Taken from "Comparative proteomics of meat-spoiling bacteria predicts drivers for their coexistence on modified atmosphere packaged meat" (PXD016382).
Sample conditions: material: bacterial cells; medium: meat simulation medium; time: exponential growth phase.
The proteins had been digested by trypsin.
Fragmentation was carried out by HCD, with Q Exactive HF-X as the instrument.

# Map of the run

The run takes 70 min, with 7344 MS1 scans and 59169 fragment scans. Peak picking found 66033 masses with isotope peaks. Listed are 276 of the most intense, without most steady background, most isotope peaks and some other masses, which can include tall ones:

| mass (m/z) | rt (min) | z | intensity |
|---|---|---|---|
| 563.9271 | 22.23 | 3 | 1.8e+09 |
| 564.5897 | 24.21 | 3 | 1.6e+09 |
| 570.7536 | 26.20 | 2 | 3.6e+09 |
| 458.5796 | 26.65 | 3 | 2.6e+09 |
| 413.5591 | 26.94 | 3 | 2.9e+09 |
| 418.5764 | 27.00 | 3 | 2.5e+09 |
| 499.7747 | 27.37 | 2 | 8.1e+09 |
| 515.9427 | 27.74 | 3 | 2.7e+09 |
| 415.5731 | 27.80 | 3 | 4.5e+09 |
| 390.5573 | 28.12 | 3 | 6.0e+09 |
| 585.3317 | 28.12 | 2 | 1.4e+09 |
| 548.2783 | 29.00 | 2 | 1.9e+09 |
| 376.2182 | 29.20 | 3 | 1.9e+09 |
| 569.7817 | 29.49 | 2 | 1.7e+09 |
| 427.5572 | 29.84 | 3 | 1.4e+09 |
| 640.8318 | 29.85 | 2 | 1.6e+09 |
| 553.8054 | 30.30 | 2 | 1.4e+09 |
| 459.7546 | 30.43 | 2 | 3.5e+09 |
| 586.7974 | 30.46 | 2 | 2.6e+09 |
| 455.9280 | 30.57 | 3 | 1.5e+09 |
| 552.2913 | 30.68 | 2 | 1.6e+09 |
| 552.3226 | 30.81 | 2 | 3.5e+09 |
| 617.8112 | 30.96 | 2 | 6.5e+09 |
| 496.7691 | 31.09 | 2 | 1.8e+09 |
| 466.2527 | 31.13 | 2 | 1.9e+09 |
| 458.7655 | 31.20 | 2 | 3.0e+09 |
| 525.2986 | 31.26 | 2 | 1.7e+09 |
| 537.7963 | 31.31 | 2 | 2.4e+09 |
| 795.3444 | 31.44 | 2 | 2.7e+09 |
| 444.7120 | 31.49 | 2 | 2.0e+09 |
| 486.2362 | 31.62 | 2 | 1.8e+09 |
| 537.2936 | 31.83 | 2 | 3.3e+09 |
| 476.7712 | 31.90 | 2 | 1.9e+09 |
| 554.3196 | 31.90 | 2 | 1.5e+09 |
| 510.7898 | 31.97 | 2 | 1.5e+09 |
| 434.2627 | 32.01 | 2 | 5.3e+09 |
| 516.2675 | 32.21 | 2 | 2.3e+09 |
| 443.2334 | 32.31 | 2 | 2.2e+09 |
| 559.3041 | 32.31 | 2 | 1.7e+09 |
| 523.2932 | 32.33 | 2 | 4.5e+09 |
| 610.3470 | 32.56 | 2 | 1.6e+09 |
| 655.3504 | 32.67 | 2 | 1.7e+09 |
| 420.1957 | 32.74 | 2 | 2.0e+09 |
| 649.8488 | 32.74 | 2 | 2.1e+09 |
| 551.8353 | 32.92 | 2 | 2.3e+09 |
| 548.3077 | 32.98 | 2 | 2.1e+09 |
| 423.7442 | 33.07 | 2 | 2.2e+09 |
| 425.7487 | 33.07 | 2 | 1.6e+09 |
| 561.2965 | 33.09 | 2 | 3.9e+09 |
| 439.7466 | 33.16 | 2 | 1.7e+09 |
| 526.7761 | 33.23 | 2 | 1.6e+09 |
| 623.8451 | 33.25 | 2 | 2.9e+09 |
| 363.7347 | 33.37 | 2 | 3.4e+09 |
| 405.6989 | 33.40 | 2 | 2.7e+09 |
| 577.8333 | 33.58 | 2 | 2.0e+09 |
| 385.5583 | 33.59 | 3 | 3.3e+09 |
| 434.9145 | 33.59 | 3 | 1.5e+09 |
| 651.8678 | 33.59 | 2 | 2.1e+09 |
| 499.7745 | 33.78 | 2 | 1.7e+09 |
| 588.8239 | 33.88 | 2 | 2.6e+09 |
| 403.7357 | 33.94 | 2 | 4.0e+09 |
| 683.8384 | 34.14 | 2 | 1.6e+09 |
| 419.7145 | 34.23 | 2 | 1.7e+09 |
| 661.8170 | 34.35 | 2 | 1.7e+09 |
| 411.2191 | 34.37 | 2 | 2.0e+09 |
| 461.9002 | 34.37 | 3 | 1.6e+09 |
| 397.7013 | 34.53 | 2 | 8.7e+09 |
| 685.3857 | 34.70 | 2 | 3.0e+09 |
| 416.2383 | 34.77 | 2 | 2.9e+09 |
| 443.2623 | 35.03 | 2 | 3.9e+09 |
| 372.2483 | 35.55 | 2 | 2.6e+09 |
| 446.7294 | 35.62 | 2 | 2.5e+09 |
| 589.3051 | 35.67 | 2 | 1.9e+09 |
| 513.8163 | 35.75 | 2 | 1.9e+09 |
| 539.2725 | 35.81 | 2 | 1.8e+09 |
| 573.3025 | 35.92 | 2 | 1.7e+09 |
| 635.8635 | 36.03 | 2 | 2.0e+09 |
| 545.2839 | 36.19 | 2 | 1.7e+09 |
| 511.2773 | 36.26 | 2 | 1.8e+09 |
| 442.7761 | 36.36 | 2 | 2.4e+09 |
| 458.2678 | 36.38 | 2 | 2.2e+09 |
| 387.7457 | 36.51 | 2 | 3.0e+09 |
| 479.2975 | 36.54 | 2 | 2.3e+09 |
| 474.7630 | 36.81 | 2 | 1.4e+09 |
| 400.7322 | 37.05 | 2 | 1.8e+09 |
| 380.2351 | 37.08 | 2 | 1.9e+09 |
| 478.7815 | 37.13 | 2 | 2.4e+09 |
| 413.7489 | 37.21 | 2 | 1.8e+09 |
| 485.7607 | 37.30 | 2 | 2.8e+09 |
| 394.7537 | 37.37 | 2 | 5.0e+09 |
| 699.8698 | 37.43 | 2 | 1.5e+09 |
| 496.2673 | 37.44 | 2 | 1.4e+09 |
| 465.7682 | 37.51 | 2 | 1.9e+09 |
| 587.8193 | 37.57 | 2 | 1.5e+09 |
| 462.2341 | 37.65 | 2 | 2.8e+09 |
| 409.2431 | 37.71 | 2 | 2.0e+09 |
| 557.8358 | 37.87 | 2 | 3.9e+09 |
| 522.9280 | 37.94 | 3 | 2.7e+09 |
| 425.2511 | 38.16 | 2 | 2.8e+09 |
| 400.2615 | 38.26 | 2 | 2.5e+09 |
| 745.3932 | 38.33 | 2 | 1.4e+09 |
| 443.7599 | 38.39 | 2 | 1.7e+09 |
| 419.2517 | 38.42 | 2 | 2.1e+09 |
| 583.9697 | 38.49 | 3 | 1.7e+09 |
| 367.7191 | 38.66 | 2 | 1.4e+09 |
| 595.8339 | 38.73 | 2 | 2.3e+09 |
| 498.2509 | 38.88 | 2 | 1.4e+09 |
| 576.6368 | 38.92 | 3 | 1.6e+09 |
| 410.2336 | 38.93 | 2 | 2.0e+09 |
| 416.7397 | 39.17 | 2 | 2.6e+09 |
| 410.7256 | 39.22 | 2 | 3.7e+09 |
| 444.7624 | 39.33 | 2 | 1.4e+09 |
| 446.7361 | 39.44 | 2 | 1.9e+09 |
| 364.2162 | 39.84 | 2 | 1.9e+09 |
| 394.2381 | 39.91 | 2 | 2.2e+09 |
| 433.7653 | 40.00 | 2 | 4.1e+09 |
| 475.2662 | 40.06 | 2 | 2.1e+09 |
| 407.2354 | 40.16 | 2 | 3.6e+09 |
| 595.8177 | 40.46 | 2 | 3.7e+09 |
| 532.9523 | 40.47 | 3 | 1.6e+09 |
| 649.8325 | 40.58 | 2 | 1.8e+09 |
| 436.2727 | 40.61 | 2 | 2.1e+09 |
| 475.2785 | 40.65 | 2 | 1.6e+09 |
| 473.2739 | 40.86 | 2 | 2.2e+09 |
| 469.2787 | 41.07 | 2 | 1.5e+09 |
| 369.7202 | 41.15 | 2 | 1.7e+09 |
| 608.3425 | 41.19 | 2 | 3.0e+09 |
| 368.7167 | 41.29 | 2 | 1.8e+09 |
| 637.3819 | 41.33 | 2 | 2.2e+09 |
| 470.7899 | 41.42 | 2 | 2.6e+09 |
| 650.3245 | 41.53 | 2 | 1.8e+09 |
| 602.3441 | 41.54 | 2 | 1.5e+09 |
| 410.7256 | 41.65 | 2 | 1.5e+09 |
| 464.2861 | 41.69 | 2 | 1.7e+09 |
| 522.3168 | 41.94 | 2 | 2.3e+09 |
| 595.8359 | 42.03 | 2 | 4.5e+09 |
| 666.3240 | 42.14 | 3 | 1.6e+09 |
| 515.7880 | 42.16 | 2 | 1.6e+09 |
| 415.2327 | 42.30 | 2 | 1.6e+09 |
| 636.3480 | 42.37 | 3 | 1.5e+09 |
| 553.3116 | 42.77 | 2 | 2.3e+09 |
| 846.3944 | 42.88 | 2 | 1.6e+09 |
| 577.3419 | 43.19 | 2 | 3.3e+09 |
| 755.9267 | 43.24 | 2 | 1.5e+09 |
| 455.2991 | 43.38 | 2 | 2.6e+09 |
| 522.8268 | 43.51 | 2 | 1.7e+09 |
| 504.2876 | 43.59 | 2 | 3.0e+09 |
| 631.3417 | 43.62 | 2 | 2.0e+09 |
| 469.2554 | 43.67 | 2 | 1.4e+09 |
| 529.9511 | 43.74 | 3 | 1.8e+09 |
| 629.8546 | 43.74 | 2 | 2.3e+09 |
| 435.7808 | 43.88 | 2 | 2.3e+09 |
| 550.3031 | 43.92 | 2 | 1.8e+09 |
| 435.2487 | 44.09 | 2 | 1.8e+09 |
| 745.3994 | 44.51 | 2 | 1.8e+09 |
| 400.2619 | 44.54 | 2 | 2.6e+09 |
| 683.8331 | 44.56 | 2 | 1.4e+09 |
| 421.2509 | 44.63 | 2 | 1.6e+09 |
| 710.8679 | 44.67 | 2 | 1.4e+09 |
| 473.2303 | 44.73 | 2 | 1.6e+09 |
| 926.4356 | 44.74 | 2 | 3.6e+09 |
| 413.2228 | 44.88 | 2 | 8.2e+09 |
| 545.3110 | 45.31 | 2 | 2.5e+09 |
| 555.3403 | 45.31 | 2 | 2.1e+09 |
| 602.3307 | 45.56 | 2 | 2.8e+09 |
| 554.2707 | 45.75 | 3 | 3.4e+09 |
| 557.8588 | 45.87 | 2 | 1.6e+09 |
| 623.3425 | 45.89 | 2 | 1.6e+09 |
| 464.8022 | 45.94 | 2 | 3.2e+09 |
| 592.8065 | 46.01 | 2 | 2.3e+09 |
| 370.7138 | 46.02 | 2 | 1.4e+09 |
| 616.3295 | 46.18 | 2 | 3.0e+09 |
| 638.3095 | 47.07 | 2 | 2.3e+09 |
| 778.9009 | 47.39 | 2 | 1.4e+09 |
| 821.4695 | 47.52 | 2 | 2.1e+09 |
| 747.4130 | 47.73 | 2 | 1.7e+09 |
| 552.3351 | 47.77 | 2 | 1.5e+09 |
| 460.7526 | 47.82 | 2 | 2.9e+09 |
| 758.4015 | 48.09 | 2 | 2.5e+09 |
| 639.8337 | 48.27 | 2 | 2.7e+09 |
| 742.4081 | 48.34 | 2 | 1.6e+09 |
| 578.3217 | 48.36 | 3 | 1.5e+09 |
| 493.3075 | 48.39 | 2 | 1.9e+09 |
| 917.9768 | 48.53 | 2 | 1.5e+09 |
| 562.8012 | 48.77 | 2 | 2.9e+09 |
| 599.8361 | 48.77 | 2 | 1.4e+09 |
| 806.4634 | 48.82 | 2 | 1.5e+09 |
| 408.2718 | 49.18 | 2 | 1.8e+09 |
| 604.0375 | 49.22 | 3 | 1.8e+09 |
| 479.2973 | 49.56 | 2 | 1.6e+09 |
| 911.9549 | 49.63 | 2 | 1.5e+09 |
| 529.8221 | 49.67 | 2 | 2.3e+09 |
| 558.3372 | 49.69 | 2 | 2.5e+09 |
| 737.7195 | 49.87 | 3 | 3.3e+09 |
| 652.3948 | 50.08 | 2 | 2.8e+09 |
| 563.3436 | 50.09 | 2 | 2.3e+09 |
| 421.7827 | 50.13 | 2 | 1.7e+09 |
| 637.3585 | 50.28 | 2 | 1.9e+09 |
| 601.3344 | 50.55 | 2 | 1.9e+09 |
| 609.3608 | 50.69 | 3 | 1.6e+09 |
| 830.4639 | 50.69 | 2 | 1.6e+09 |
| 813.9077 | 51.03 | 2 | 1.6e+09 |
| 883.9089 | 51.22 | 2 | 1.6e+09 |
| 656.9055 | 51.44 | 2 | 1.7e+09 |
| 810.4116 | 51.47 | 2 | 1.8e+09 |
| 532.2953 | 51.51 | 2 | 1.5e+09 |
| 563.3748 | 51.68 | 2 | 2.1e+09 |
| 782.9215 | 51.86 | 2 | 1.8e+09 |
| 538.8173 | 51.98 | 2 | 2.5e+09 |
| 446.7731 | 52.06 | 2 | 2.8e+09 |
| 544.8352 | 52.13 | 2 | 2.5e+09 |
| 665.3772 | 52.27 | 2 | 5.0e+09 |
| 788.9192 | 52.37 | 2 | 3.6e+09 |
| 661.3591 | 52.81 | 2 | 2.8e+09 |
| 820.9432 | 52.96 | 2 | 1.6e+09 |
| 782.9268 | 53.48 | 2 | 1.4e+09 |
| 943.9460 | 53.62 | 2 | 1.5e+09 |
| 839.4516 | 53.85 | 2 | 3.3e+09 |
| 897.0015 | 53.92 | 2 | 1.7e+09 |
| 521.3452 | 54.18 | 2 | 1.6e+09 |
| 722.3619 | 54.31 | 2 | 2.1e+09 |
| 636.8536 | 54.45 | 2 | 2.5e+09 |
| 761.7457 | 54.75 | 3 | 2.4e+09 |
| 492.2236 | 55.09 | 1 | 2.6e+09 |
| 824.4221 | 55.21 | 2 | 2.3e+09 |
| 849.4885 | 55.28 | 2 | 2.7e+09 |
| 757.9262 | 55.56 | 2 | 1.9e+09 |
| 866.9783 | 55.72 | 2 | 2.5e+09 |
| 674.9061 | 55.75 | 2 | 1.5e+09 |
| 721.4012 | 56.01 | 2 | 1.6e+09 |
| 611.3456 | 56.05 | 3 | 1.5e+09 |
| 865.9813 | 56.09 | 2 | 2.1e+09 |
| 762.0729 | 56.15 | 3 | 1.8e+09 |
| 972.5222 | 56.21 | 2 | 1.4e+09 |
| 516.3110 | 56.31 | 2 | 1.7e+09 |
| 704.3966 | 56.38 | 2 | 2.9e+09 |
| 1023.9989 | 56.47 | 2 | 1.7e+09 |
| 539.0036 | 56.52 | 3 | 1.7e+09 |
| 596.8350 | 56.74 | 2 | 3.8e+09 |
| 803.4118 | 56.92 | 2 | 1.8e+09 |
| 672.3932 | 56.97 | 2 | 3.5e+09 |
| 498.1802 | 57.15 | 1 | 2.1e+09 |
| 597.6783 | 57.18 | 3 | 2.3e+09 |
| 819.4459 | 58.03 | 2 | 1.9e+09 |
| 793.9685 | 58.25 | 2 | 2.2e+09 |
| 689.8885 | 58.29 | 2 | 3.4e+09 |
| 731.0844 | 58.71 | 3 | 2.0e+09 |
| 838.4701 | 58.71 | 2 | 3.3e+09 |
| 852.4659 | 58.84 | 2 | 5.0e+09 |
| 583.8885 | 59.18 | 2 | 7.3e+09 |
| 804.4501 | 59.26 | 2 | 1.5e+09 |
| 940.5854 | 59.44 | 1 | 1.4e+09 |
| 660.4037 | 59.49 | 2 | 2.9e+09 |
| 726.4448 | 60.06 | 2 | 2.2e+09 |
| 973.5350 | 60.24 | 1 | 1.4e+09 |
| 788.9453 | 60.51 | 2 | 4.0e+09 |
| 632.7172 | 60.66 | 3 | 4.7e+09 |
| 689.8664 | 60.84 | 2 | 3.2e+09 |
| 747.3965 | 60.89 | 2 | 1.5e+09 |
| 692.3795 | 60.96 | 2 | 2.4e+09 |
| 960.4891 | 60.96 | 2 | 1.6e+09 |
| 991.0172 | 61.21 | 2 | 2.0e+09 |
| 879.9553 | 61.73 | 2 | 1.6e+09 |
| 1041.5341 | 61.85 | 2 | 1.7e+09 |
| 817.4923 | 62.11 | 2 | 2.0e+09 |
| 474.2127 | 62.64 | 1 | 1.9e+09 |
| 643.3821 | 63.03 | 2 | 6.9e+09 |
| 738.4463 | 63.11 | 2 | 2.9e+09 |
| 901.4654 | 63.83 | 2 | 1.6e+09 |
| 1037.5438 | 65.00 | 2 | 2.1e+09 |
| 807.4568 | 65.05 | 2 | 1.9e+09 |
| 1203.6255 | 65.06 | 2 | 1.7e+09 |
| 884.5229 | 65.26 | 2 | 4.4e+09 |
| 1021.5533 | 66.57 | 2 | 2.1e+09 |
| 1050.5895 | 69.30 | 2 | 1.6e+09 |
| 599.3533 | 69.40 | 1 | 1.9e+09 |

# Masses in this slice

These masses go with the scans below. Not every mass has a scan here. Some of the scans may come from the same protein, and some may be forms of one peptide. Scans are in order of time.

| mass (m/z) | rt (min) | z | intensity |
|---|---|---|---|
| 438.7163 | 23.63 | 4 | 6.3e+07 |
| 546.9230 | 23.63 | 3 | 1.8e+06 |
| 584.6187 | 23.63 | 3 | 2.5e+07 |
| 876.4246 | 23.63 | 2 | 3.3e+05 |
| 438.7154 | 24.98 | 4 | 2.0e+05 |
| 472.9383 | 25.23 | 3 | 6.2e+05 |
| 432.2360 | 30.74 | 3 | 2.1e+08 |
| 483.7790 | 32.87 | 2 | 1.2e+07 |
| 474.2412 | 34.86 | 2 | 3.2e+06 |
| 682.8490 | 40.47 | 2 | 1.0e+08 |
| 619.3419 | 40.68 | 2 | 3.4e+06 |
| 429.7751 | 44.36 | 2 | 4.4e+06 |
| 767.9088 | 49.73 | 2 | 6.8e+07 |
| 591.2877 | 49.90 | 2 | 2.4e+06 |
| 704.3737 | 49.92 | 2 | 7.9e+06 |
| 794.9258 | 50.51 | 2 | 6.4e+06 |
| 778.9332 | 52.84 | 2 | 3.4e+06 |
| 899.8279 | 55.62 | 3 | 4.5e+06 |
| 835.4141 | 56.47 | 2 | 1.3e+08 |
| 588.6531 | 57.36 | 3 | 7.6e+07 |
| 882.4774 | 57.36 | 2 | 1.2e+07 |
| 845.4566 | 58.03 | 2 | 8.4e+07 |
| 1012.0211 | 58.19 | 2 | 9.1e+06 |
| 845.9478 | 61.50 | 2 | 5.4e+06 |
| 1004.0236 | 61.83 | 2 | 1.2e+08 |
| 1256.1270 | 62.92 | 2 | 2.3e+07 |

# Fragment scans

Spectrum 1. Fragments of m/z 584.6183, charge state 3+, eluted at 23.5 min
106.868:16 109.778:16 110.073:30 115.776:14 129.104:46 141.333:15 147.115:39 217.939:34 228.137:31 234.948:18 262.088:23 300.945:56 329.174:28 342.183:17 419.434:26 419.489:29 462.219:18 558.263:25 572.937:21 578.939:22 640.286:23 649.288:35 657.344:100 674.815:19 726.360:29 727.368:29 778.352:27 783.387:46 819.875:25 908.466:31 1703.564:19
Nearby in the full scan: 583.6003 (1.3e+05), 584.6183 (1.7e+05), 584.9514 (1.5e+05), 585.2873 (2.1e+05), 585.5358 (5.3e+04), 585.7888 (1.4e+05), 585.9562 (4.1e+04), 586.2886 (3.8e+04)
Suggested sequence: LNNIHTSGHGGMEEQK [0.90]
Peak identities:
147.115 y(1)
778.352 y(7)
649.288 y(12)++
819.875 y(15)++
228.137 b(2)
342.183 b(3)
674.815 b(13)++
129.104 y(1)-H2O
640.286 y(12)-H2O++
578.939 p-NH3+++
110.073 immonium H

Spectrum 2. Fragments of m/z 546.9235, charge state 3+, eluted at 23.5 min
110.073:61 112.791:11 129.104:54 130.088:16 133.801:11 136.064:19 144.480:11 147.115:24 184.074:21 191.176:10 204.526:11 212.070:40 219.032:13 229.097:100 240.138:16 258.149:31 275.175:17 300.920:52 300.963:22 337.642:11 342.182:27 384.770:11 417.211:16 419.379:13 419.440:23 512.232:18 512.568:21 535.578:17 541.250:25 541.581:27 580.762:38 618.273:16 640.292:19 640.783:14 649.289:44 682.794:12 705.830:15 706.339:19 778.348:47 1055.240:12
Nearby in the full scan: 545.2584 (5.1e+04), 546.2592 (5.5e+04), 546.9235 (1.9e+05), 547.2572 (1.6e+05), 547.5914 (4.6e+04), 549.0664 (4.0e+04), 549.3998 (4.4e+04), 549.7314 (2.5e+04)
Compared with scan 1, this peptide measures about 113.08 Da lighter. The two peak together, so the shorter may have broken off the longer in the ion source. Recurring here: scan 1's y(1), y(7) and y(12)++. Shifted by that mass, divided by the ion's charge: scan 1's b(3) to 229.097 (b(2) here), b(13)++ to 618.273 (b(12)++ here).
Suggested sequence: NNIHTSGHGGMEEQK [0.99]
Peak identities:
147.115 y(1)
275.175 y(2)
778.348 y(7)
580.762 y(11)++
649.289 y(12)++
705.830 y(13)++
229.097 b(2)
342.182 b(3)
618.273 b(12)++
682.794 b(13)++
129.104 y(1)-H2O
130.088 y(1)-NH3
258.149 y(2)-NH3
640.292 y(12)-H2O++
640.783 y(12)-NH3++
212.070 b(2)-NH3
706.339 b(7)-H2O
541.250 p-NH3+++
110.073 immonium H
541.581 p-NH3+++ iso1

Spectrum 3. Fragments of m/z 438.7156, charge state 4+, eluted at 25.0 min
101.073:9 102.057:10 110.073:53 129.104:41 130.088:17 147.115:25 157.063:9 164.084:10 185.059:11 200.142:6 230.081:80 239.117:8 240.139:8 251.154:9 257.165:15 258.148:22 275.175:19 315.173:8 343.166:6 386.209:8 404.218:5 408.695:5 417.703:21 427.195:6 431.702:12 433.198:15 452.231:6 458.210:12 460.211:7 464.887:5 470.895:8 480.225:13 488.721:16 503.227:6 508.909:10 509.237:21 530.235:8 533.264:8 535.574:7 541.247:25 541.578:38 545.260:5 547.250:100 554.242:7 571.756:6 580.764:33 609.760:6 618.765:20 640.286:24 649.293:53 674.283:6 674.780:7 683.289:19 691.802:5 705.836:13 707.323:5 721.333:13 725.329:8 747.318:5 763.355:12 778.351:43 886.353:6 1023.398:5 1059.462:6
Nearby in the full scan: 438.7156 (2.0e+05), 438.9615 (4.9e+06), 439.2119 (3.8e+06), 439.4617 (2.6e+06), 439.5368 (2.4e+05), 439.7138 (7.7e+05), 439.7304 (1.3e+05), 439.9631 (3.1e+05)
Same neutral mass as scan 1, at another charge. Recurring here: that scan's y(1), y(7) and y(12)++.
Suggested sequence: LNNIHTSGHGGMEEQK [0.99]
Peak identities:
147.115 y(1)
275.175 y(2)
404.218 y(3)
533.264 y(4)
721.333 y(6)
778.351 y(7)
458.210 y(8)++
1059.462 y(10)
530.235 y(10)++
580.764 y(11)++
649.293 y(12)++
433.198 y(12)+++
705.836 y(13)++
470.895 y(13)+++
508.909 y(14)+++
129.104 y(1)-H2O
130.088 y(1)-NH3
257.165 y(2)-H2O
258.148 y(2)-NH3
386.209 y(3)-H2O
571.756 y(11)-H2O++
640.286 y(12)-H2O++
200.142 a(2)
101.073 immonium Q
102.057 immonium E
110.073 immonium H

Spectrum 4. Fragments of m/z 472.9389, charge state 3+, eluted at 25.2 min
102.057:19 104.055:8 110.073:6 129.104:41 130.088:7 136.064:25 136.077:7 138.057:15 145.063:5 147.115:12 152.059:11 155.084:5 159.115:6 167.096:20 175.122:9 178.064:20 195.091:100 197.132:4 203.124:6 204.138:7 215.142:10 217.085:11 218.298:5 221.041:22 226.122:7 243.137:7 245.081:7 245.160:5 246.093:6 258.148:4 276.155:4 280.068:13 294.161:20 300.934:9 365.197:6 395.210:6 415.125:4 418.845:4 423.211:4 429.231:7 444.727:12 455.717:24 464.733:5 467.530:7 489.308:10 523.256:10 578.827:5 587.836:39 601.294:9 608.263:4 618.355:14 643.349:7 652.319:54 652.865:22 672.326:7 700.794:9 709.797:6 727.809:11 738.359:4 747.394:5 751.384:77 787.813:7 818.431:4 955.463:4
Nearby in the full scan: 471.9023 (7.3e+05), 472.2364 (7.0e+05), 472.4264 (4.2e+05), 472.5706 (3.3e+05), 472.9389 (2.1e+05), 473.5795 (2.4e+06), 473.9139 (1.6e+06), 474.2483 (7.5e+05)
Suggested sequence: no reliable match

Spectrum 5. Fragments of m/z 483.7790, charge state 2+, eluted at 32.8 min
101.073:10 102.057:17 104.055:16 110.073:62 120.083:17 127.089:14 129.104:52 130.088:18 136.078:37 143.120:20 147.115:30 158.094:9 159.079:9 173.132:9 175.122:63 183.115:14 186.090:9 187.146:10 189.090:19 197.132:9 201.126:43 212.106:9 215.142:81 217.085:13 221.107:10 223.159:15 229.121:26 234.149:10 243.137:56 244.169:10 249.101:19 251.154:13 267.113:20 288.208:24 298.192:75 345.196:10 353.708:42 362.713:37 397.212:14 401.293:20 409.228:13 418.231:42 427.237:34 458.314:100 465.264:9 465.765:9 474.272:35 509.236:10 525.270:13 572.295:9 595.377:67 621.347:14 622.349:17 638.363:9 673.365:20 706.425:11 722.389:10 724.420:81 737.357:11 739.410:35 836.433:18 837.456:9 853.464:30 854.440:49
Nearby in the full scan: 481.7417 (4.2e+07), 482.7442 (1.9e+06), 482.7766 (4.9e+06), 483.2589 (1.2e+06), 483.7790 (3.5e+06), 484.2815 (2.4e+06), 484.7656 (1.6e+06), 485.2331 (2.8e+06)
Suggested sequence: LEEHGLLR [0.99]
Peak identities:
175.122 y(1)
288.208 y(2)
401.293 y(3)
458.314 y(4)
595.377 y(5)
298.192 y(5)++
724.420 y(6)
362.713 y(6)++
853.464 y(7)
427.237 y(7)++
243.137 b(2)
158.094 y(1)-NH3
353.708 y(6)-H2O++
836.433 y(7)-NH3
418.231 y(7)-H2O++
215.142 a(2)
249.101 int(EH-H2O)
267.113 int(EH)
102.057 immonium E
110.073 immonium H

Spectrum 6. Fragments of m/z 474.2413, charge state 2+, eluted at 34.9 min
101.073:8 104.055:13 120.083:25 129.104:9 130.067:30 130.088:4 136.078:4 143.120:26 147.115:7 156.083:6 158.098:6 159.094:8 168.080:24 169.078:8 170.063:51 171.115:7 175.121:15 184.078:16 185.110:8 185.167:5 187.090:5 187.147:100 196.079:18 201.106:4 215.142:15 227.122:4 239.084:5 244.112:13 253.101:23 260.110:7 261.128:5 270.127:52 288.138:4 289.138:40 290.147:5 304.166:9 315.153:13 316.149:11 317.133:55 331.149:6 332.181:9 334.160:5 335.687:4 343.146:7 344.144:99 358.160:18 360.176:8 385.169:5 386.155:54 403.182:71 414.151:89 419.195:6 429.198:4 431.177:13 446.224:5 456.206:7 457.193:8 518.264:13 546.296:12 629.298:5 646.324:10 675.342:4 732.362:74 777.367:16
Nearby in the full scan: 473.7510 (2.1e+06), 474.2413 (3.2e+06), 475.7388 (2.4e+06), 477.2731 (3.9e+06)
Suggested sequence: GIMVQDER [0.65] or other [0.35]
Peak identities:
175.121 y(1)
304.166 y(2)
419.195 y(3)
646.324 y(5)
777.367 y(6)
171.115 b(2)
629.298 y(5)-NH3
315.153 y(5)-NH3++
143.120 a(2)
101.073 immonium Q
104.055 immonium M

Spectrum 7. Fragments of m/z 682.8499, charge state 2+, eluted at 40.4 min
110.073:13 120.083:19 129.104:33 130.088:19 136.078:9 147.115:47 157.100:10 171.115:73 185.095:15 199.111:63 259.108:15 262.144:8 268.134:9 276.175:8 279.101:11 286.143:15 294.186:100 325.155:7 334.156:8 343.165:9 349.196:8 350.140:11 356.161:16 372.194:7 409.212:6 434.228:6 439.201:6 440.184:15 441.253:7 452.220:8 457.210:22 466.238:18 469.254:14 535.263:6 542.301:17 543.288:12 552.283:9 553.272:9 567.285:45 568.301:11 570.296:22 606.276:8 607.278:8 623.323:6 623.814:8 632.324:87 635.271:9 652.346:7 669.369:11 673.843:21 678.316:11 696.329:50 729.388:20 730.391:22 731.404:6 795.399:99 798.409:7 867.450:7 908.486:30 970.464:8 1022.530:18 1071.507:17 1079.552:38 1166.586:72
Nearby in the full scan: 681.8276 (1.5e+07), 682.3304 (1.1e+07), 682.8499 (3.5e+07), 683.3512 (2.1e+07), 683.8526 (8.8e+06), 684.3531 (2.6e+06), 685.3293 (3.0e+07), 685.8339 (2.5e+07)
Suggested sequence: TPSGNIVETGDFK [0.99]
Peak identities:
147.115 y(1)
294.186 y(2)
409.212 y(3)
466.238 y(4)
567.285 y(5)
696.329 y(6)
795.399 y(7)
908.486 y(8)
1022.530 y(9)
1079.552 y(10)
1166.586 y(11)
632.324 y(12)++
199.111 b(2)
286.143 b(3)
343.165 b(4)
457.210 b(5)
570.296 b(6)
669.369 b(7)
798.409 b(8)
1071.507 b(11)
129.104 y(1)-H2O
130.088 y(1)-NH3
276.175 y(2)-H2O
678.316 y(6)-H2O
623.323 y(12)-H2O++
623.814 y(12)-NH3++
268.134 b(3)-H2O
325.155 b(4)-H2O
439.201 b(5)-H2O
440.184 b(5)-NH3
552.283 b(6)-H2O
553.272 b(6)-NH3
171.115 a(2)
542.301 a(6)
673.843 p-H2O++
157.100 int(PS-CO)
185.095 int(PS)
259.108 int(SGN)
356.161 int(PSGN)
372.194 int(SGNI)
120.083 immonium F

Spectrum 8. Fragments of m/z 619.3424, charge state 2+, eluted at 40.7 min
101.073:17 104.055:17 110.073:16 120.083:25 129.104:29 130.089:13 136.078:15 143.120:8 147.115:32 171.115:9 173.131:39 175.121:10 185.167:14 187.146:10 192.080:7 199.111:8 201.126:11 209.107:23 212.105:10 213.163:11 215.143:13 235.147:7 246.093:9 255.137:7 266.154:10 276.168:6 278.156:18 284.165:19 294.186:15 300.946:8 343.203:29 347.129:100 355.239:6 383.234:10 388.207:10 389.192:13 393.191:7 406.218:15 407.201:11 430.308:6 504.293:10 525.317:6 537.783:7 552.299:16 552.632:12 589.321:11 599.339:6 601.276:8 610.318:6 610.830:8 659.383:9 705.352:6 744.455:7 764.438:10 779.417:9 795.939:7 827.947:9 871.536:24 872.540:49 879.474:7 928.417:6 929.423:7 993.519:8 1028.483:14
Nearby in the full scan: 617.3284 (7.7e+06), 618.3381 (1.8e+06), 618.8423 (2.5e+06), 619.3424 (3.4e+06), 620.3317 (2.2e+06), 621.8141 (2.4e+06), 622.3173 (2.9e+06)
Suggested sequence: KVEEQSGALFK as its M+2 isotope [0.30] or KVEEQ(deam)SGALFK as its M+1 isotope [0.05] or other [0.65]
Either deamidation, or the instrument picked a heavier isotope.
Peak identities (top candidate):
147.115 y(1)
294.186 y(2)
879.474 y(8)
130.089 y(1)-NH3
276.168 y(2)-H2O
120.083 immonium F

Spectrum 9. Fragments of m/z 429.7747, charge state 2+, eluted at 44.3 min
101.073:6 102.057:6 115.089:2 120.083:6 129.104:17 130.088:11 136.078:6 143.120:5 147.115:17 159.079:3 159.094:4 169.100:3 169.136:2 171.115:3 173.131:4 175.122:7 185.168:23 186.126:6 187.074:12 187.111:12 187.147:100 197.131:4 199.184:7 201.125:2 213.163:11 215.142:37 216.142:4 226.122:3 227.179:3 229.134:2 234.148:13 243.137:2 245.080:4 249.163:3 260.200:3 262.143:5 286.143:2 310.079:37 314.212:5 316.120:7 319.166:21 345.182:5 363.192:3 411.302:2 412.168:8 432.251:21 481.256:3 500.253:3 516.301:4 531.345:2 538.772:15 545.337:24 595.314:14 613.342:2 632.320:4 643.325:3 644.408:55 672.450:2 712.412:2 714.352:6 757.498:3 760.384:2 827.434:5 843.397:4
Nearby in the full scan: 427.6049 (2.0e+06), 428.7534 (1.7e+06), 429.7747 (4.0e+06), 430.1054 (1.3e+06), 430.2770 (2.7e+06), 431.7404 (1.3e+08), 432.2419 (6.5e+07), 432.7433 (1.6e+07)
Suggested sequence: TLVLIGDK [0.99]
Peak identities:
147.115 y(1)
262.143 y(2)
319.166 y(3)
432.251 y(4)
545.337 y(5)
644.408 y(6)
757.498 y(7)
215.142 b(2)
314.212 b(3)
129.104 y(1)-H2O
130.088 y(1)-NH3
197.131 b(2)-H2O
187.147 a(2)
143.120 int(IG-CO)
171.115 int(IG)
185.168 int(LV-CO)
199.184 int(LI-CO)
213.163 int(LV)
227.179 int(LI)
286.143 int(IGD)

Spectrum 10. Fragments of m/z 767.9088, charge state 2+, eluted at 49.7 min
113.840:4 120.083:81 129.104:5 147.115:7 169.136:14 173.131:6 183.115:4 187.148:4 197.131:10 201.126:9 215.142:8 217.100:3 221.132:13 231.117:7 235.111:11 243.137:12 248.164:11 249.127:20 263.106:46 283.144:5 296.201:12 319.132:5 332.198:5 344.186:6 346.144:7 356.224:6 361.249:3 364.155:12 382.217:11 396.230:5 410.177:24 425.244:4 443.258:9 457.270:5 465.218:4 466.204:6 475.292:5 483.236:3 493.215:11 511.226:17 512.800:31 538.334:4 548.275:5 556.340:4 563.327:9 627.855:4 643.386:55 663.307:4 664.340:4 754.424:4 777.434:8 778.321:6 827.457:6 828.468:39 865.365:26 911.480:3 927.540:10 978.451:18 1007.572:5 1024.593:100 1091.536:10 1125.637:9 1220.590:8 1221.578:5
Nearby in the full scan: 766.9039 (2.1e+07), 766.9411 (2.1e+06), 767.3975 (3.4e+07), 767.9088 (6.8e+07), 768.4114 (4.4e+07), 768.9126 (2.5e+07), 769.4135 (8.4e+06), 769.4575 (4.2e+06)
Suggested sequence: FDFTPVGQPANITK [0.99]
Peak identities:
147.115 y(1)
248.164 y(2)
361.249 y(3)
475.292 y(4)
643.386 y(6)
828.468 y(8)
927.540 y(9)
1024.593 y(10)
512.800 y(10)++
1125.637 y(11)
563.327 y(11)++
263.106 b(2)
410.177 b(3)
511.226 b(4)
129.104 y(1)-H2O
754.424 y(7)-NH3
1007.572 y(10)-NH3
627.855 y(12)-H2O++
493.215 b(4)-H2O
235.111 a(2)
169.136 int(PV-CO)
187.148 int(IT-CO)
197.131 int(PV)
215.142 int(IT)
221.132 int(FT-CO)
231.117 int(FT-H2O)
249.127 int(FT)
283.144 int(GQP)
346.144 int(DFT-H2O)
364.155 int(DFT)
382.217 int(PVGQ)
396.230 int(PANI)
120.083 immonium F
Looks chimeric with: VTIELLSDDTDNAK (2+, m/z 767.40): b(2) 201.126, y(3) 332.198, b(4) 443.258, y(5) 548.275, b(5) 556.340, y(6) 663.307, y(8) 865.365, y(9) 978.451, y(10) 1091.536

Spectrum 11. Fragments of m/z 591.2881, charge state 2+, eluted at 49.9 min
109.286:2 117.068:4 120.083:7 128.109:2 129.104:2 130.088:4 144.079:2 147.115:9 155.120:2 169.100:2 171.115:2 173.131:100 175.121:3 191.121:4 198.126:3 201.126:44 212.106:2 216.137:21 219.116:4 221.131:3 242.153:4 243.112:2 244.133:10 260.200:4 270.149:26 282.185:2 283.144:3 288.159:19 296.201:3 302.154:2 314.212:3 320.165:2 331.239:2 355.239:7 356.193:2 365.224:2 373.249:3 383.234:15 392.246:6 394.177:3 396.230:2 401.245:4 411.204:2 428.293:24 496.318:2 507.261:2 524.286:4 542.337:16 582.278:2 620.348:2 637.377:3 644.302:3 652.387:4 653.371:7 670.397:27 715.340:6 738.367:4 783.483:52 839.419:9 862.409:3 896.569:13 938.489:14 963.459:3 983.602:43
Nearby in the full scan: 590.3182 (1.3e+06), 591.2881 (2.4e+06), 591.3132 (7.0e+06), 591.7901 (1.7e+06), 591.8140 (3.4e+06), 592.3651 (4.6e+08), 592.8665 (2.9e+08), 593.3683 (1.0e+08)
Suggested sequence: FATFASNMHR [0.70] or other [0.30]
Peak identities:
175.121 y(1)
644.302 y(5)
715.340 y(6)
862.409 y(7)
963.459 y(8)
219.116 b(2)
320.165 b(3)
302.154 b(3)-H2O
191.121 a(2)
582.278 p-H2O++
120.083 immonium F

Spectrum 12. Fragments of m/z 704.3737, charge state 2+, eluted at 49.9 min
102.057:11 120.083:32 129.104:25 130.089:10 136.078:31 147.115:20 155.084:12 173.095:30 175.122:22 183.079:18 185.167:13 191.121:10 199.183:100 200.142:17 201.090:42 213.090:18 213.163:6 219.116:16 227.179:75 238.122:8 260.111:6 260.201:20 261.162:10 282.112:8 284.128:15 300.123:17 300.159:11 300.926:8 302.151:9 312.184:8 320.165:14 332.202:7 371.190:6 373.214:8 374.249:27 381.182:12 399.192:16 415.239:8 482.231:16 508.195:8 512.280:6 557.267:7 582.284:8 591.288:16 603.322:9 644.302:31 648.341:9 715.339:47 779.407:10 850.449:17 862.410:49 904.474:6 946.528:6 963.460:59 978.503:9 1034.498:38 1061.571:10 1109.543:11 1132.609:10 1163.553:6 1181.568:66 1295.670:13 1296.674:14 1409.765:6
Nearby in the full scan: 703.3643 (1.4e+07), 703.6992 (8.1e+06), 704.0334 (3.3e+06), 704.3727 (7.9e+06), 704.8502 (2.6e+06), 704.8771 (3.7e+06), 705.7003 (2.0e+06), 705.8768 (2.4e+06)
Suggested sequence: IIFATFASNMHR [0.99]
Peak identities:
175.122 y(1)
312.184 y(2)
557.267 y(4)
644.302 y(5)
715.339 y(6)
862.410 y(7)
963.460 y(8)
482.231 y(8)++
1034.498 y(9)
1181.568 y(10)
591.288 y(10)++
227.179 b(2)
374.249 b(3)
1163.553 y(10)-H2O
582.284 y(10)-H2O++
199.183 a(2)
155.084 int(AT-H2O)
173.095 int(AT)
191.121 int(FA-CO)
219.116 int(FA)
261.162 int(IF)
320.165 int(FAT)
332.202 int(IFA)
120.083 immonium F

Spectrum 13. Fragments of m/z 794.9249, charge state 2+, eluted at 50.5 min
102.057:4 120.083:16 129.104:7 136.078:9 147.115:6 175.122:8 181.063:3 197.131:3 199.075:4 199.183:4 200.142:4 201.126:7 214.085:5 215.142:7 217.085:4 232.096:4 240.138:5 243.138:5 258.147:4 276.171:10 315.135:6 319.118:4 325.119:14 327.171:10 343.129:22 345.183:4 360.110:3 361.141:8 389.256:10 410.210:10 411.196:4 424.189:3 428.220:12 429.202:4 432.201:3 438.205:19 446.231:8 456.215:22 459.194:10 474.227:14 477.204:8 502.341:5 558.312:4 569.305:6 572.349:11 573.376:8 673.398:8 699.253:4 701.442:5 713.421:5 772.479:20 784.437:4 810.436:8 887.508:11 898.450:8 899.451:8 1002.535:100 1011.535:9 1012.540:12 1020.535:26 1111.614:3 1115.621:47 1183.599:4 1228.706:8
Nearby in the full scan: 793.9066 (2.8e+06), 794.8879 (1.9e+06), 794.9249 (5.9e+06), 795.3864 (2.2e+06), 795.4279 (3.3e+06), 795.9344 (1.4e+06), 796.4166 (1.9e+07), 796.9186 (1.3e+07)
Suggested sequence: ESGSLIN(deam)DAQALITR [0.99]
Peak identities:
175.122 y(1)
276.171 y(2)
389.256 y(3)
502.341 y(4)
573.376 y(5)
701.442 y(6)
772.479 y(7)
887.508 y(8)
1002.535 y(9)
1115.621 y(10)
558.312 y(10)++
1228.706 y(11)
217.085 b(2)
361.141 b(4)
474.227 b(5)
199.075 b(2)-H2O
343.129 b(4)-H2O
456.215 b(5)-H2O
569.305 b(6)-H2O
102.057 a(1)
446.231 a(5)
197.131 int(IT-H2O)
201.126 int(SL)
214.085 int(SGS-H2O)
215.142 int(IT)
232.096 int(SGS)
240.138 int(GSL-H2O)
258.147 int(GSL)
315.135 int(DAQ)
345.183 int(SGSL)

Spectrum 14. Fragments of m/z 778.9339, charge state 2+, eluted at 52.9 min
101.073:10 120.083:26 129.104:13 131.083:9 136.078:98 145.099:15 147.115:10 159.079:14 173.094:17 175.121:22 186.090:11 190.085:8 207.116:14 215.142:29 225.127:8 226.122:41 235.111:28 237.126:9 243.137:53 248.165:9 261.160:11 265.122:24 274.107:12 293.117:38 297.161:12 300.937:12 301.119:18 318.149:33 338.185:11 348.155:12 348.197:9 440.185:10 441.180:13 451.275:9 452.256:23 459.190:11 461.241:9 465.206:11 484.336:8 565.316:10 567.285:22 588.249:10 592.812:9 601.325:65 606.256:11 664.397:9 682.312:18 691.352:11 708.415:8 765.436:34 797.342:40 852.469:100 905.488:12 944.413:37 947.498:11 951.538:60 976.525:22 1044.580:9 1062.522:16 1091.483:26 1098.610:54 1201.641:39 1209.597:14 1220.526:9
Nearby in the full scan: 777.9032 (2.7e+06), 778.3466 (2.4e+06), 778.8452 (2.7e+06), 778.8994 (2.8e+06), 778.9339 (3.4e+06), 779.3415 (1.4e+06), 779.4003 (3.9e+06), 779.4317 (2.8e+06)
Suggested sequence: ELLPQATIMVAENK [0.99]
Peak identities:
147.115 y(1)
261.160 y(2)
461.241 y(4)
691.352 y(6)
905.488 y(8)
976.525 y(9)
1201.641 y(11)
601.325 y(11)++
243.137 b(2)
129.104 y(1)-H2O
592.812 y(11)-NH3++
225.127 b(2)-H2O
215.142 a(2)
297.161 int(PQA)
101.073 immonium Q
Looks chimeric with: SADGQFVSGGSILYR (2+, m/z 778.90): b(2) 159.079, y(1) 175.121, b(3) 274.107, y(2) 338.185, y(3) 451.275, b(5) 459.190, b(6) 606.256, y(6) 708.415, y(7) 765.436, y(8) 852.469, y(9) 951.538, y(10) 1098.610

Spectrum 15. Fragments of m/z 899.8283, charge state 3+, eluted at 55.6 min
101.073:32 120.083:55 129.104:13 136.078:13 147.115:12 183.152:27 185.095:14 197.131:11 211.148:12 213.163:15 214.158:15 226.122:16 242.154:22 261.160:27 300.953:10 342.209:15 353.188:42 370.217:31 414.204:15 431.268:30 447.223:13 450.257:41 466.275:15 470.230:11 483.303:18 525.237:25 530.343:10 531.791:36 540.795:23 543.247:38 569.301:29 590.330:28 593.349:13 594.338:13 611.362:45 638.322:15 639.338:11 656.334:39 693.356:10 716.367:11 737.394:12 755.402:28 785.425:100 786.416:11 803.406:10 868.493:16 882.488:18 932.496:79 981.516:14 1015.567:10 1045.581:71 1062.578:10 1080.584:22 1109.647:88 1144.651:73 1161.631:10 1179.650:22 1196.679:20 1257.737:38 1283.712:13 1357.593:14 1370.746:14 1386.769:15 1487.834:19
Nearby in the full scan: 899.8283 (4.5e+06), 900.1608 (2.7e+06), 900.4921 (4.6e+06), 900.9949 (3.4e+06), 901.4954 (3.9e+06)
Suggested sequence: QIQIQPGDTVVFSSSPIPGNTVGINK as its M+1 isotope [0.99]
Peak identities:
147.115 y(1)
261.160 y(2)
431.268 y(4)
450.257 y(9)++
1109.647 y(11)
1196.679 y(12)
1283.712 y(13)
1370.746 y(14)
242.154 b(2)
370.217 b(3)
483.303 b(4)
611.362 b(5)
981.516 b(9)
1080.584 b(10)
1179.650 b(11)
129.104 y(1)-H2O
785.425 y(8)-NH3
882.488 y(9)-NH3
590.330 y(12)-NH3++
353.188 b(3)-NH3
466.275 b(4)-NH3
593.349 b(5)-H2O
594.338 b(5)-NH3
1062.578 b(10)-H2O
101.073 a(1)
214.158 a(2)
183.152 int(PI-CO)
185.095 int(SP)
211.148 int(PI)
226.122 int(QP)
470.230 int(PGDTV)
569.301 int(PGDTVV)
120.083 immonium F

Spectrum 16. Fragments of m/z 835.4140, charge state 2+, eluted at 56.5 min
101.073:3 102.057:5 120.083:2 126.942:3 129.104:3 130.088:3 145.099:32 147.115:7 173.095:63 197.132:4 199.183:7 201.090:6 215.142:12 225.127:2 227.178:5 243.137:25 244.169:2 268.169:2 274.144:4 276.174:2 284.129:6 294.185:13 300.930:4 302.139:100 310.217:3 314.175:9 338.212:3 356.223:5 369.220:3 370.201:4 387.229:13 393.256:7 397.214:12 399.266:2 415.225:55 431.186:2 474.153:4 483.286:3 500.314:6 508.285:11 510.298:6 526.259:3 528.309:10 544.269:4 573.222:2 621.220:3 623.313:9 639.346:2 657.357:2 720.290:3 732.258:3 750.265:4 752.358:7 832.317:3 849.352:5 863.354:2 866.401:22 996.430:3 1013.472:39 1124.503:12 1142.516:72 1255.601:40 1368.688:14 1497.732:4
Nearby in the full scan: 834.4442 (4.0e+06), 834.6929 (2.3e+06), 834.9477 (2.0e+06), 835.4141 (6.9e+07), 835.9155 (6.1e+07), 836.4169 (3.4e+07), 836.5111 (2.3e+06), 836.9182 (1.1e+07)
Suggested sequence: TAELIEFNEDDVFK [0.99]
Peak identities:
147.115 y(1)
294.185 y(2)
393.256 y(3)
508.285 y(4)
623.313 y(5)
752.358 y(6)
866.401 y(7)
1013.472 y(8)
1142.516 y(9)
1255.601 y(10)
1368.688 y(11)
1497.732 y(12)
173.095 b(2)
302.139 b(3)
415.225 b(4)
528.309 b(5)
657.357 b(6)
129.104 y(1)-H2O
130.088 y(1)-NH3
276.174 y(2)-H2O
1124.503 y(9)-H2O
284.129 b(3)-H2O
397.214 b(4)-H2O
510.298 b(5)-H2O
639.346 b(6)-H2O
145.099 a(2)
274.144 a(3)
387.229 a(4)
500.314 a(5)
199.183 int(LI-CO)
201.090 int(AE)
215.142 int(EL-CO)
225.127 int(EL-H2O)
227.178 int(LI)
243.137 int(EL)
314.175 int(AEL)
338.212 int(ELI-H2O)
356.223 int(ELI)
474.153 int(NEDD)
102.057 immonium E
120.083 immonium F

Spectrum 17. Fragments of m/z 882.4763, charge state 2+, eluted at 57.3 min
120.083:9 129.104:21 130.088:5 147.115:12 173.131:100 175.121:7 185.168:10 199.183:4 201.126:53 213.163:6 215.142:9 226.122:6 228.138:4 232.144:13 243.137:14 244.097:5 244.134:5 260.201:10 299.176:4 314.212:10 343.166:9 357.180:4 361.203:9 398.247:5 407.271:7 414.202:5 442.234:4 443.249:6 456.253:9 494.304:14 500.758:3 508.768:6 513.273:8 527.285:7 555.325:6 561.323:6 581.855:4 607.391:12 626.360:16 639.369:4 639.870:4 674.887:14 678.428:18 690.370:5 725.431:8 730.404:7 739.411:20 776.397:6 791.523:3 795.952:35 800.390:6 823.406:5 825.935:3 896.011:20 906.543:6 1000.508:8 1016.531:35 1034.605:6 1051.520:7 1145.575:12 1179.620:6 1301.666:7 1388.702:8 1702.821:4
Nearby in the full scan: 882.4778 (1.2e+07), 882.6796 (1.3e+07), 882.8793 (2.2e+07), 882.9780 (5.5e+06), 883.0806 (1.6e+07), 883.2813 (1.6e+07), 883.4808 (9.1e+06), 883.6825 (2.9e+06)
Suggested sequence: IVGDSIKDIFETVDGR [0.90]
Peak identities:
175.121 y(1)
232.144 y(2)
823.406 y(7)
1051.520 y(9)
1179.620 y(10)
690.370 y(12)++
776.397 y(14)++
825.935 y(15)++
213.163 b(2)
185.168 a(2)
120.083 immonium F

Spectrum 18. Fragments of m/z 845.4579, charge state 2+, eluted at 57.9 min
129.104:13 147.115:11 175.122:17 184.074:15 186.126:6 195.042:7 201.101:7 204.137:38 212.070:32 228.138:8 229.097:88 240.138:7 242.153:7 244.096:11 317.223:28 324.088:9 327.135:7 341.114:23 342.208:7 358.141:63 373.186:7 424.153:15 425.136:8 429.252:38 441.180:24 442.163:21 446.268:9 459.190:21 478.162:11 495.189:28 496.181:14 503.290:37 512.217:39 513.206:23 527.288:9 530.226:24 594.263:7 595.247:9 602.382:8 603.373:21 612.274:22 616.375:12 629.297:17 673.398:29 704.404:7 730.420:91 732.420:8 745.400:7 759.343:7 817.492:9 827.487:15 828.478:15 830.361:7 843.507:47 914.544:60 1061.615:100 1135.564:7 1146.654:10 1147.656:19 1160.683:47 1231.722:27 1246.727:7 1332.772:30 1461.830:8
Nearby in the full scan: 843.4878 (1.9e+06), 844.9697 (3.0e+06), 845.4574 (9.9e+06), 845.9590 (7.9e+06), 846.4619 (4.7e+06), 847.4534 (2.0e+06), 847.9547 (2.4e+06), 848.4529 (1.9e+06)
Suggested sequence: NNETAVFALGGLGEIGK [0.99]
Peak identities:
147.115 y(1)
204.137 y(2)
317.223 y(3)
446.268 y(4)
503.290 y(5)
616.375 y(6)
673.398 y(7)
730.420 y(8)
843.507 y(9)
914.544 y(10)
1061.615 y(11)
1160.683 y(12)
1231.722 y(13)
1332.772 y(14)
229.097 b(2)
358.141 b(3)
459.190 b(4)
530.226 b(5)
629.297 b(6)
129.104 y(1)-H2O
186.126 y(2)-H2O
212.070 b(2)-NH3
341.114 b(3)-NH3
441.180 b(4)-H2O
442.163 b(4)-NH3
512.217 b(5)-H2O
513.206 b(5)-NH3
612.274 b(6)-NH3
759.343 b(7)-NH3
201.101 a(2)
228.138 int(LGG)
242.153 int(ALG)
244.096 int(NE)

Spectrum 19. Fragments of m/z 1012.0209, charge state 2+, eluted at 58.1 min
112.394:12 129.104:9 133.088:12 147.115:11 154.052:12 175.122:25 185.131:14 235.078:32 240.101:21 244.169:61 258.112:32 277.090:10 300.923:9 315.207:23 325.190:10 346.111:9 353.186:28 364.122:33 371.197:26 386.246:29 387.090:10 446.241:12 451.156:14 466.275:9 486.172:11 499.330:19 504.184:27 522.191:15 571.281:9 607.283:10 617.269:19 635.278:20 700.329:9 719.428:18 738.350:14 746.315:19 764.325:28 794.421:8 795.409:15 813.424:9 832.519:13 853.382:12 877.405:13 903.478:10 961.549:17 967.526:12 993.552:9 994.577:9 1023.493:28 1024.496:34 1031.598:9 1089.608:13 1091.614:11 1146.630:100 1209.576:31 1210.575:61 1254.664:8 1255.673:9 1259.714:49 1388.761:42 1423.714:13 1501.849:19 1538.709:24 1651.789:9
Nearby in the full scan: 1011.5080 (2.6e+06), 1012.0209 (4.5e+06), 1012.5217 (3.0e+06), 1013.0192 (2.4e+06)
Suggested sequence: SM(ox)ESALEIGQELGYIAAPK [0.99]
Peak identities:
147.115 y(1)
244.169 y(2)
315.207 y(3)
386.246 y(4)
499.330 y(5)
961.549 y(9)
1089.608 y(10)
1146.630 y(11)
1259.714 y(12)
1388.761 y(13)
1501.849 y(14)
235.078 b(2)
364.122 b(3)
451.156 b(4)
522.191 b(5)
635.278 b(6)
764.325 b(7)
877.405 b(8)
129.104 y(1)-H2O
346.111 b(3)-H2O
504.184 b(5)-H2O
571.281 b(6)-CH4SO
617.269 b(6)-H2O
700.329 b(7)-CH4SO
746.315 b(7)-H2O
607.283 a(6)
185.131 int(AL)
240.101 int(QE-H2O)
258.112 int(QE)
277.090 int(M(ox)E)
353.186 int(QEL-H2O)
371.197 int(QEL)

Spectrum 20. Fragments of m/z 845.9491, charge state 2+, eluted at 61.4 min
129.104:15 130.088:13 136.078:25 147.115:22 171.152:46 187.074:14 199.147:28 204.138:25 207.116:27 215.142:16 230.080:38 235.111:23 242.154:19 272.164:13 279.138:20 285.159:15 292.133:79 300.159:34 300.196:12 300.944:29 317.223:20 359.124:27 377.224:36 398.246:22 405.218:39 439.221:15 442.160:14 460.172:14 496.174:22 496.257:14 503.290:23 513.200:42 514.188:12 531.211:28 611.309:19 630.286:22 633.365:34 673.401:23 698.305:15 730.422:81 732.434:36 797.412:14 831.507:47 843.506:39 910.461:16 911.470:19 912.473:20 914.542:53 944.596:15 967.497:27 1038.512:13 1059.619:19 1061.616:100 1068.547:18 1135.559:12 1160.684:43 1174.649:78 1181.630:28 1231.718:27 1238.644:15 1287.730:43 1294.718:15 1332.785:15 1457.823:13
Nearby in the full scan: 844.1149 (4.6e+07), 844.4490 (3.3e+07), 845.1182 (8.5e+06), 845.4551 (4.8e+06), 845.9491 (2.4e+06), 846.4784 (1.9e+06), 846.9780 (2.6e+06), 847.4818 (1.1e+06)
Against scan 18, this peptide measures about 0.98 Da heavier. Shared peaks include scan 18's y(7), y(8), y(9), y(10), y(11), y(12), y(13) and y(14). Shifted by that mass: that scan's b(2) to 230.080, b(3) to 359.124, b(4) to 460.172, b(5) to 531.211, b(6) to 630.286.
Suggested sequence: NN(deam)ETAVFALGGLGEIGK [0.60] or N(deam)NETAVFALGGLGEIGK [0.40]
Too few site-determining ions to place the modification firmly.
Peak identities (top candidate):
147.115 y(1)
204.138 y(2)
317.223 y(3)
503.290 y(5)
673.401 y(7)
730.422 y(8)
843.506 y(9)
914.542 y(10)
1061.616 y(11)
1160.684 y(12)
1231.718 y(13)
1332.785 y(14)
230.080 b(2)
359.124 b(3)
460.172 b(4)
531.211 b(5)
630.286 b(6)
129.104 y(1)-H2O
130.088 y(1)-NH3
300.196 y(3)-NH3
442.160 b(4)-H2O
513.200 b(5)-H2O
514.188 b(5)-NH3
242.154 int(ALG)
272.164 int(TAV)
285.159 int(GGLG)
300.159 int(LGE)

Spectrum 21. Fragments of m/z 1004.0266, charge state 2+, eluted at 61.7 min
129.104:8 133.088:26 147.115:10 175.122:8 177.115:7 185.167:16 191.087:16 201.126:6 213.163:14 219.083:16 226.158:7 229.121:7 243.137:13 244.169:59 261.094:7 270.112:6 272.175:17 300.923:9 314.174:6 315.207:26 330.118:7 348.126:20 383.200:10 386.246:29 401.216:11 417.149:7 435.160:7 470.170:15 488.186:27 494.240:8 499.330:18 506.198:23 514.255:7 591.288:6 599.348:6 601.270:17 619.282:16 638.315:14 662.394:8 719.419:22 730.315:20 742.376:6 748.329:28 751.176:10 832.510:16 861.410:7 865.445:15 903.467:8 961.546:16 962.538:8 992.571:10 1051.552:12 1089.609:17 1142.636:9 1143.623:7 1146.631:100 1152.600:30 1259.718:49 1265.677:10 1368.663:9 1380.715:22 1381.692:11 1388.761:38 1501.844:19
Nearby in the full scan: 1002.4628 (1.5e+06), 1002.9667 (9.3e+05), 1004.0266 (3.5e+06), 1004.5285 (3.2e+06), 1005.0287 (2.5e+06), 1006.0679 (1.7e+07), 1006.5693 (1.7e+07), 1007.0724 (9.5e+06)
Against scan 19, this peptide measures about 15.99 Da lighter. Shared peaks include that scan's y(4), y(5), y(9), y(10), y(11), y(12), y(13) and y(14). Moved by the same mass: scan 19's b(2) to 219.083, b(3) to 348.126, b(4) to 435.160, b(5) to 506.198, b(6) to 619.282.
Suggested sequence: SMESALEIGQELGYIAAPK [0.99]
Peak identities:
147.115 y(1)
244.169 y(2)
315.207 y(3)
386.246 y(4)
499.330 y(5)
662.394 y(6)
719.419 y(7)
832.510 y(8)
961.546 y(9)
1089.609 y(10)
1146.631 y(11)
1259.718 y(12)
1388.761 y(13)
1501.844 y(14)
219.083 b(2)
348.126 b(3)
435.160 b(4)
506.198 b(5)
619.282 b(6)
748.329 b(7)
861.410 b(8)
129.104 y(1)-H2O
226.158 y(2)-H2O
330.118 b(3)-H2O
417.149 b(4)-H2O
488.186 b(5)-H2O
601.270 b(6)-H2O
730.315 b(7)-H2O
191.087 a(2)
591.288 a(6)
243.137 int(LE)
261.094 int(ME)
314.174 int(ALE)

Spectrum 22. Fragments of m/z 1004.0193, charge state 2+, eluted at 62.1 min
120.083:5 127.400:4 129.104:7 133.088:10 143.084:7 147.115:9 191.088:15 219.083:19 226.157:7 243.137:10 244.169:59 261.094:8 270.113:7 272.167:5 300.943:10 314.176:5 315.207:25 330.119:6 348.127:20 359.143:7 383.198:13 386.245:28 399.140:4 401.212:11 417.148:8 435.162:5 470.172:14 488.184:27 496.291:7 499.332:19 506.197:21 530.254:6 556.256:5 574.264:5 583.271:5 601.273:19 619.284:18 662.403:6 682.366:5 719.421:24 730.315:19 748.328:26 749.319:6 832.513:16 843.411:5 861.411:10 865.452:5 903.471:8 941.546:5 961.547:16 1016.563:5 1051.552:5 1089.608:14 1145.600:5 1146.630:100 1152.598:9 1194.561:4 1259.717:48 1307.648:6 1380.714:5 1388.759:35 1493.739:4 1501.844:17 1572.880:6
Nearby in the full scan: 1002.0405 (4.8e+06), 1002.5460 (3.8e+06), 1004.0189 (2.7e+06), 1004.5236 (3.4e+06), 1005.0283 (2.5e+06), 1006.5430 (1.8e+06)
Same precursor as scan 21 and at about the same time. Recurring here: that scan's y(6), y(7), y(9), y(10), y(11), y(12), y(13) and y(14).
Suggested sequence: SMESALEIGQELGYIAAPK [0.99]
Peak identities:
147.115 y(1)
244.169 y(2)
315.207 y(3)
386.245 y(4)
499.332 y(5)
662.403 y(6)
719.421 y(7)
961.547 y(9)
1089.608 y(10)
1146.630 y(11)
1259.717 y(12)
1388.759 y(13)
1501.844 y(14)
1572.880 y(15)
219.083 b(2)
348.127 b(3)
435.162 b(4)
506.197 b(5)
619.284 b(6)
748.328 b(7)
861.411 b(8)
129.104 y(1)-H2O
226.157 y(2)-H2O
330.119 b(3)-H2O
417.148 b(4)-H2O
488.184 b(5)-H2O
601.273 b(6)-H2O
730.315 b(7)-H2O
843.411 b(8)-H2O
191.088 a(2)
143.084 int(AA)
243.137 int(LE)
261.094 int(ME)
272.167 int(SAL)
314.176 int(ALE)
401.212 int(ESAL)

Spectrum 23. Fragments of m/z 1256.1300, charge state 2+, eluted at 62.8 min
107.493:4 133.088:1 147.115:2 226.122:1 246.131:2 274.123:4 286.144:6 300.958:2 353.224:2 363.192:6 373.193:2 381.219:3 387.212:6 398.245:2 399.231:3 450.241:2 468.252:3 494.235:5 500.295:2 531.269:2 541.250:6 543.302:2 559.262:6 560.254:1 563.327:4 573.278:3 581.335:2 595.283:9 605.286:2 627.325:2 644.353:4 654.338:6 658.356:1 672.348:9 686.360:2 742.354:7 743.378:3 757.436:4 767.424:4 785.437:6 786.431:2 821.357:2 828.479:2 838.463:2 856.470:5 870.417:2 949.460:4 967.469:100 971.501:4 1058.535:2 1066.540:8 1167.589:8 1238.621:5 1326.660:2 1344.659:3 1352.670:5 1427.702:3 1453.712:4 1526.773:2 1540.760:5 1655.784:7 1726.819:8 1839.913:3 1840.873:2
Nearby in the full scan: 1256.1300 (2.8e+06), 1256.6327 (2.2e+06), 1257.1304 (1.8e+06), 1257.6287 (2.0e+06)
Suggested sequence: EGVLC(cam)LLADSTNATVPQFTMSEK [0.99]
Peak identities:
147.115 y(1)
363.192 y(3)
494.235 y(4)
595.283 y(5)
742.354 y(6)
870.417 y(7)
967.469 y(8)
1066.540 y(9)
1167.589 y(10)
1238.621 y(11)
1352.670 y(12)
1453.712 y(13)
1540.760 y(14)
1655.784 y(15)
1726.819 y(16)
1839.913 y(17)
286.144 b(3)
399.231 b(4)
559.262 b(5)
672.348 b(6)
785.437 b(7)
856.470 b(8)
971.501 b(9)
1058.535 b(10)
1344.659 b(13)
949.460 y(8)-H2O
381.219 b(4)-H2O
541.250 b(5)-H2O
654.338 b(6)-H2O
767.424 b(7)-H2O
838.463 b(8)-H2O
1326.660 b(13)-H2O
1427.702 b(14)-H2O
1526.773 b(15)-H2O
531.269 a(5)
644.353 a(6)
757.436 a(7)
828.479 a(8)
226.122 int(PQ)
246.131 int(LC(cam)-CO)
274.123 int(LC(cam))
373.193 int(VLC(cam))
387.212 int(LC(cam)L)
500.295 int(LC(cam)LL)
605.286 int(PQFTM)

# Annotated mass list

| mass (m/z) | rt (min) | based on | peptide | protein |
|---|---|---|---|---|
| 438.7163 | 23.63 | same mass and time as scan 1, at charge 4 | LNNIHTSGHGGMEEQK | rnjA |
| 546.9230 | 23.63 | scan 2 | NNIHTSGHGGMEEQK | rnjA |
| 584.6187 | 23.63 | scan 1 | LNNIHTSGHGGMEEQK | rnjA |
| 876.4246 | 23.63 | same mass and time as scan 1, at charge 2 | LNNIHTSGHGGMEEQK | rnjA |
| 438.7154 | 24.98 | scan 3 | LNNIHTSGHGGMEEQK | rnjA |
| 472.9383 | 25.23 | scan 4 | no label | - |
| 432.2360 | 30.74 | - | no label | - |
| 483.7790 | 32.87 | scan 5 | LEEHGLLR | rnjA |
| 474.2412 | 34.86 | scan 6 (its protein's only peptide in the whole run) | GIMVQDER (uncertain) | Toprim domain-containing protein (A0AAW8RB98), if the peptide is right (rests on one peptide) |
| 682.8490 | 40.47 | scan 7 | TPSGNIVETGDFK | rnjA |
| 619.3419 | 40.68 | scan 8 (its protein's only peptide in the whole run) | KVEEQSGALFK as its M+2 isotope (only a guess) | cas9, if the peptide is right (rests on one peptide) |
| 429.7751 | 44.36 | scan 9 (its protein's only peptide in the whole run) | TLVLIGDK | Cys-tRNA(Pro)/Cys-tRNA(Cys) deacylase (A0A1D2LT20) (rests on one peptide) |
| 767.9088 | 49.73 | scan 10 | FDFTPVGQPANITK | rnjA |
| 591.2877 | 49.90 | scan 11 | FATFASNMHR (uncertain) | rnjA, if the peptide is right |
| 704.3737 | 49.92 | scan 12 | IIFATFASNMHR | rnjA |
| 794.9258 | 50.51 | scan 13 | ESGSLIN(deam)DAQALITR | rnjA |
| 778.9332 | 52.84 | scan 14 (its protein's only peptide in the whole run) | ELLPQATIMVAENK | GNAT family N-acetyltransferase (A0A1D2LYJ5) (rests on one peptide) |
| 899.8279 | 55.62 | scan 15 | QIQIQPGDTVVFSSSPIPGNTVGINK as its M+1 isotope | rnjA |
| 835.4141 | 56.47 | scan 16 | TAELIEFNEDDVFK | rnjA |
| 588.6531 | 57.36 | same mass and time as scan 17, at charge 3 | IVGDSIKDIFETVDGR | rnjA |
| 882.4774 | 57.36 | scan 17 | IVGDSIKDIFETVDGR | rnjA |
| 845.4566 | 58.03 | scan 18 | NNETAVFALGGLGEIGK | rnjA |
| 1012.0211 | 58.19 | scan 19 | SM(ox)ESALEIGQELGYIAAPK | rnjA |
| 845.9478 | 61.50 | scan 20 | NN(deam)ETAVFALGGLGEIGK (site uncertain) | rnjA |
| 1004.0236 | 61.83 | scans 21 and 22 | SMESALEIGQELGYIAAPK | rnjA |
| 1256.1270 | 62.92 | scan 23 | EGVLC(cam)LLADSTNATVPQFTMSEK | rnjA |

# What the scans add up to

- Scans 1, 2, 3, 5, 7, 10, 12, 13, 15, 16, 17, 18, 19, 20, 21, 22 and 23: 13 peptides of Ribonuclease J (rnjA, A0A1D2KE14). These scans cover residues 6-22, 108-129, 154-180, 187-237, 258-276, 318-343, 360-375 and 496-510 of its 558 residues. Scan 11 may belong here too.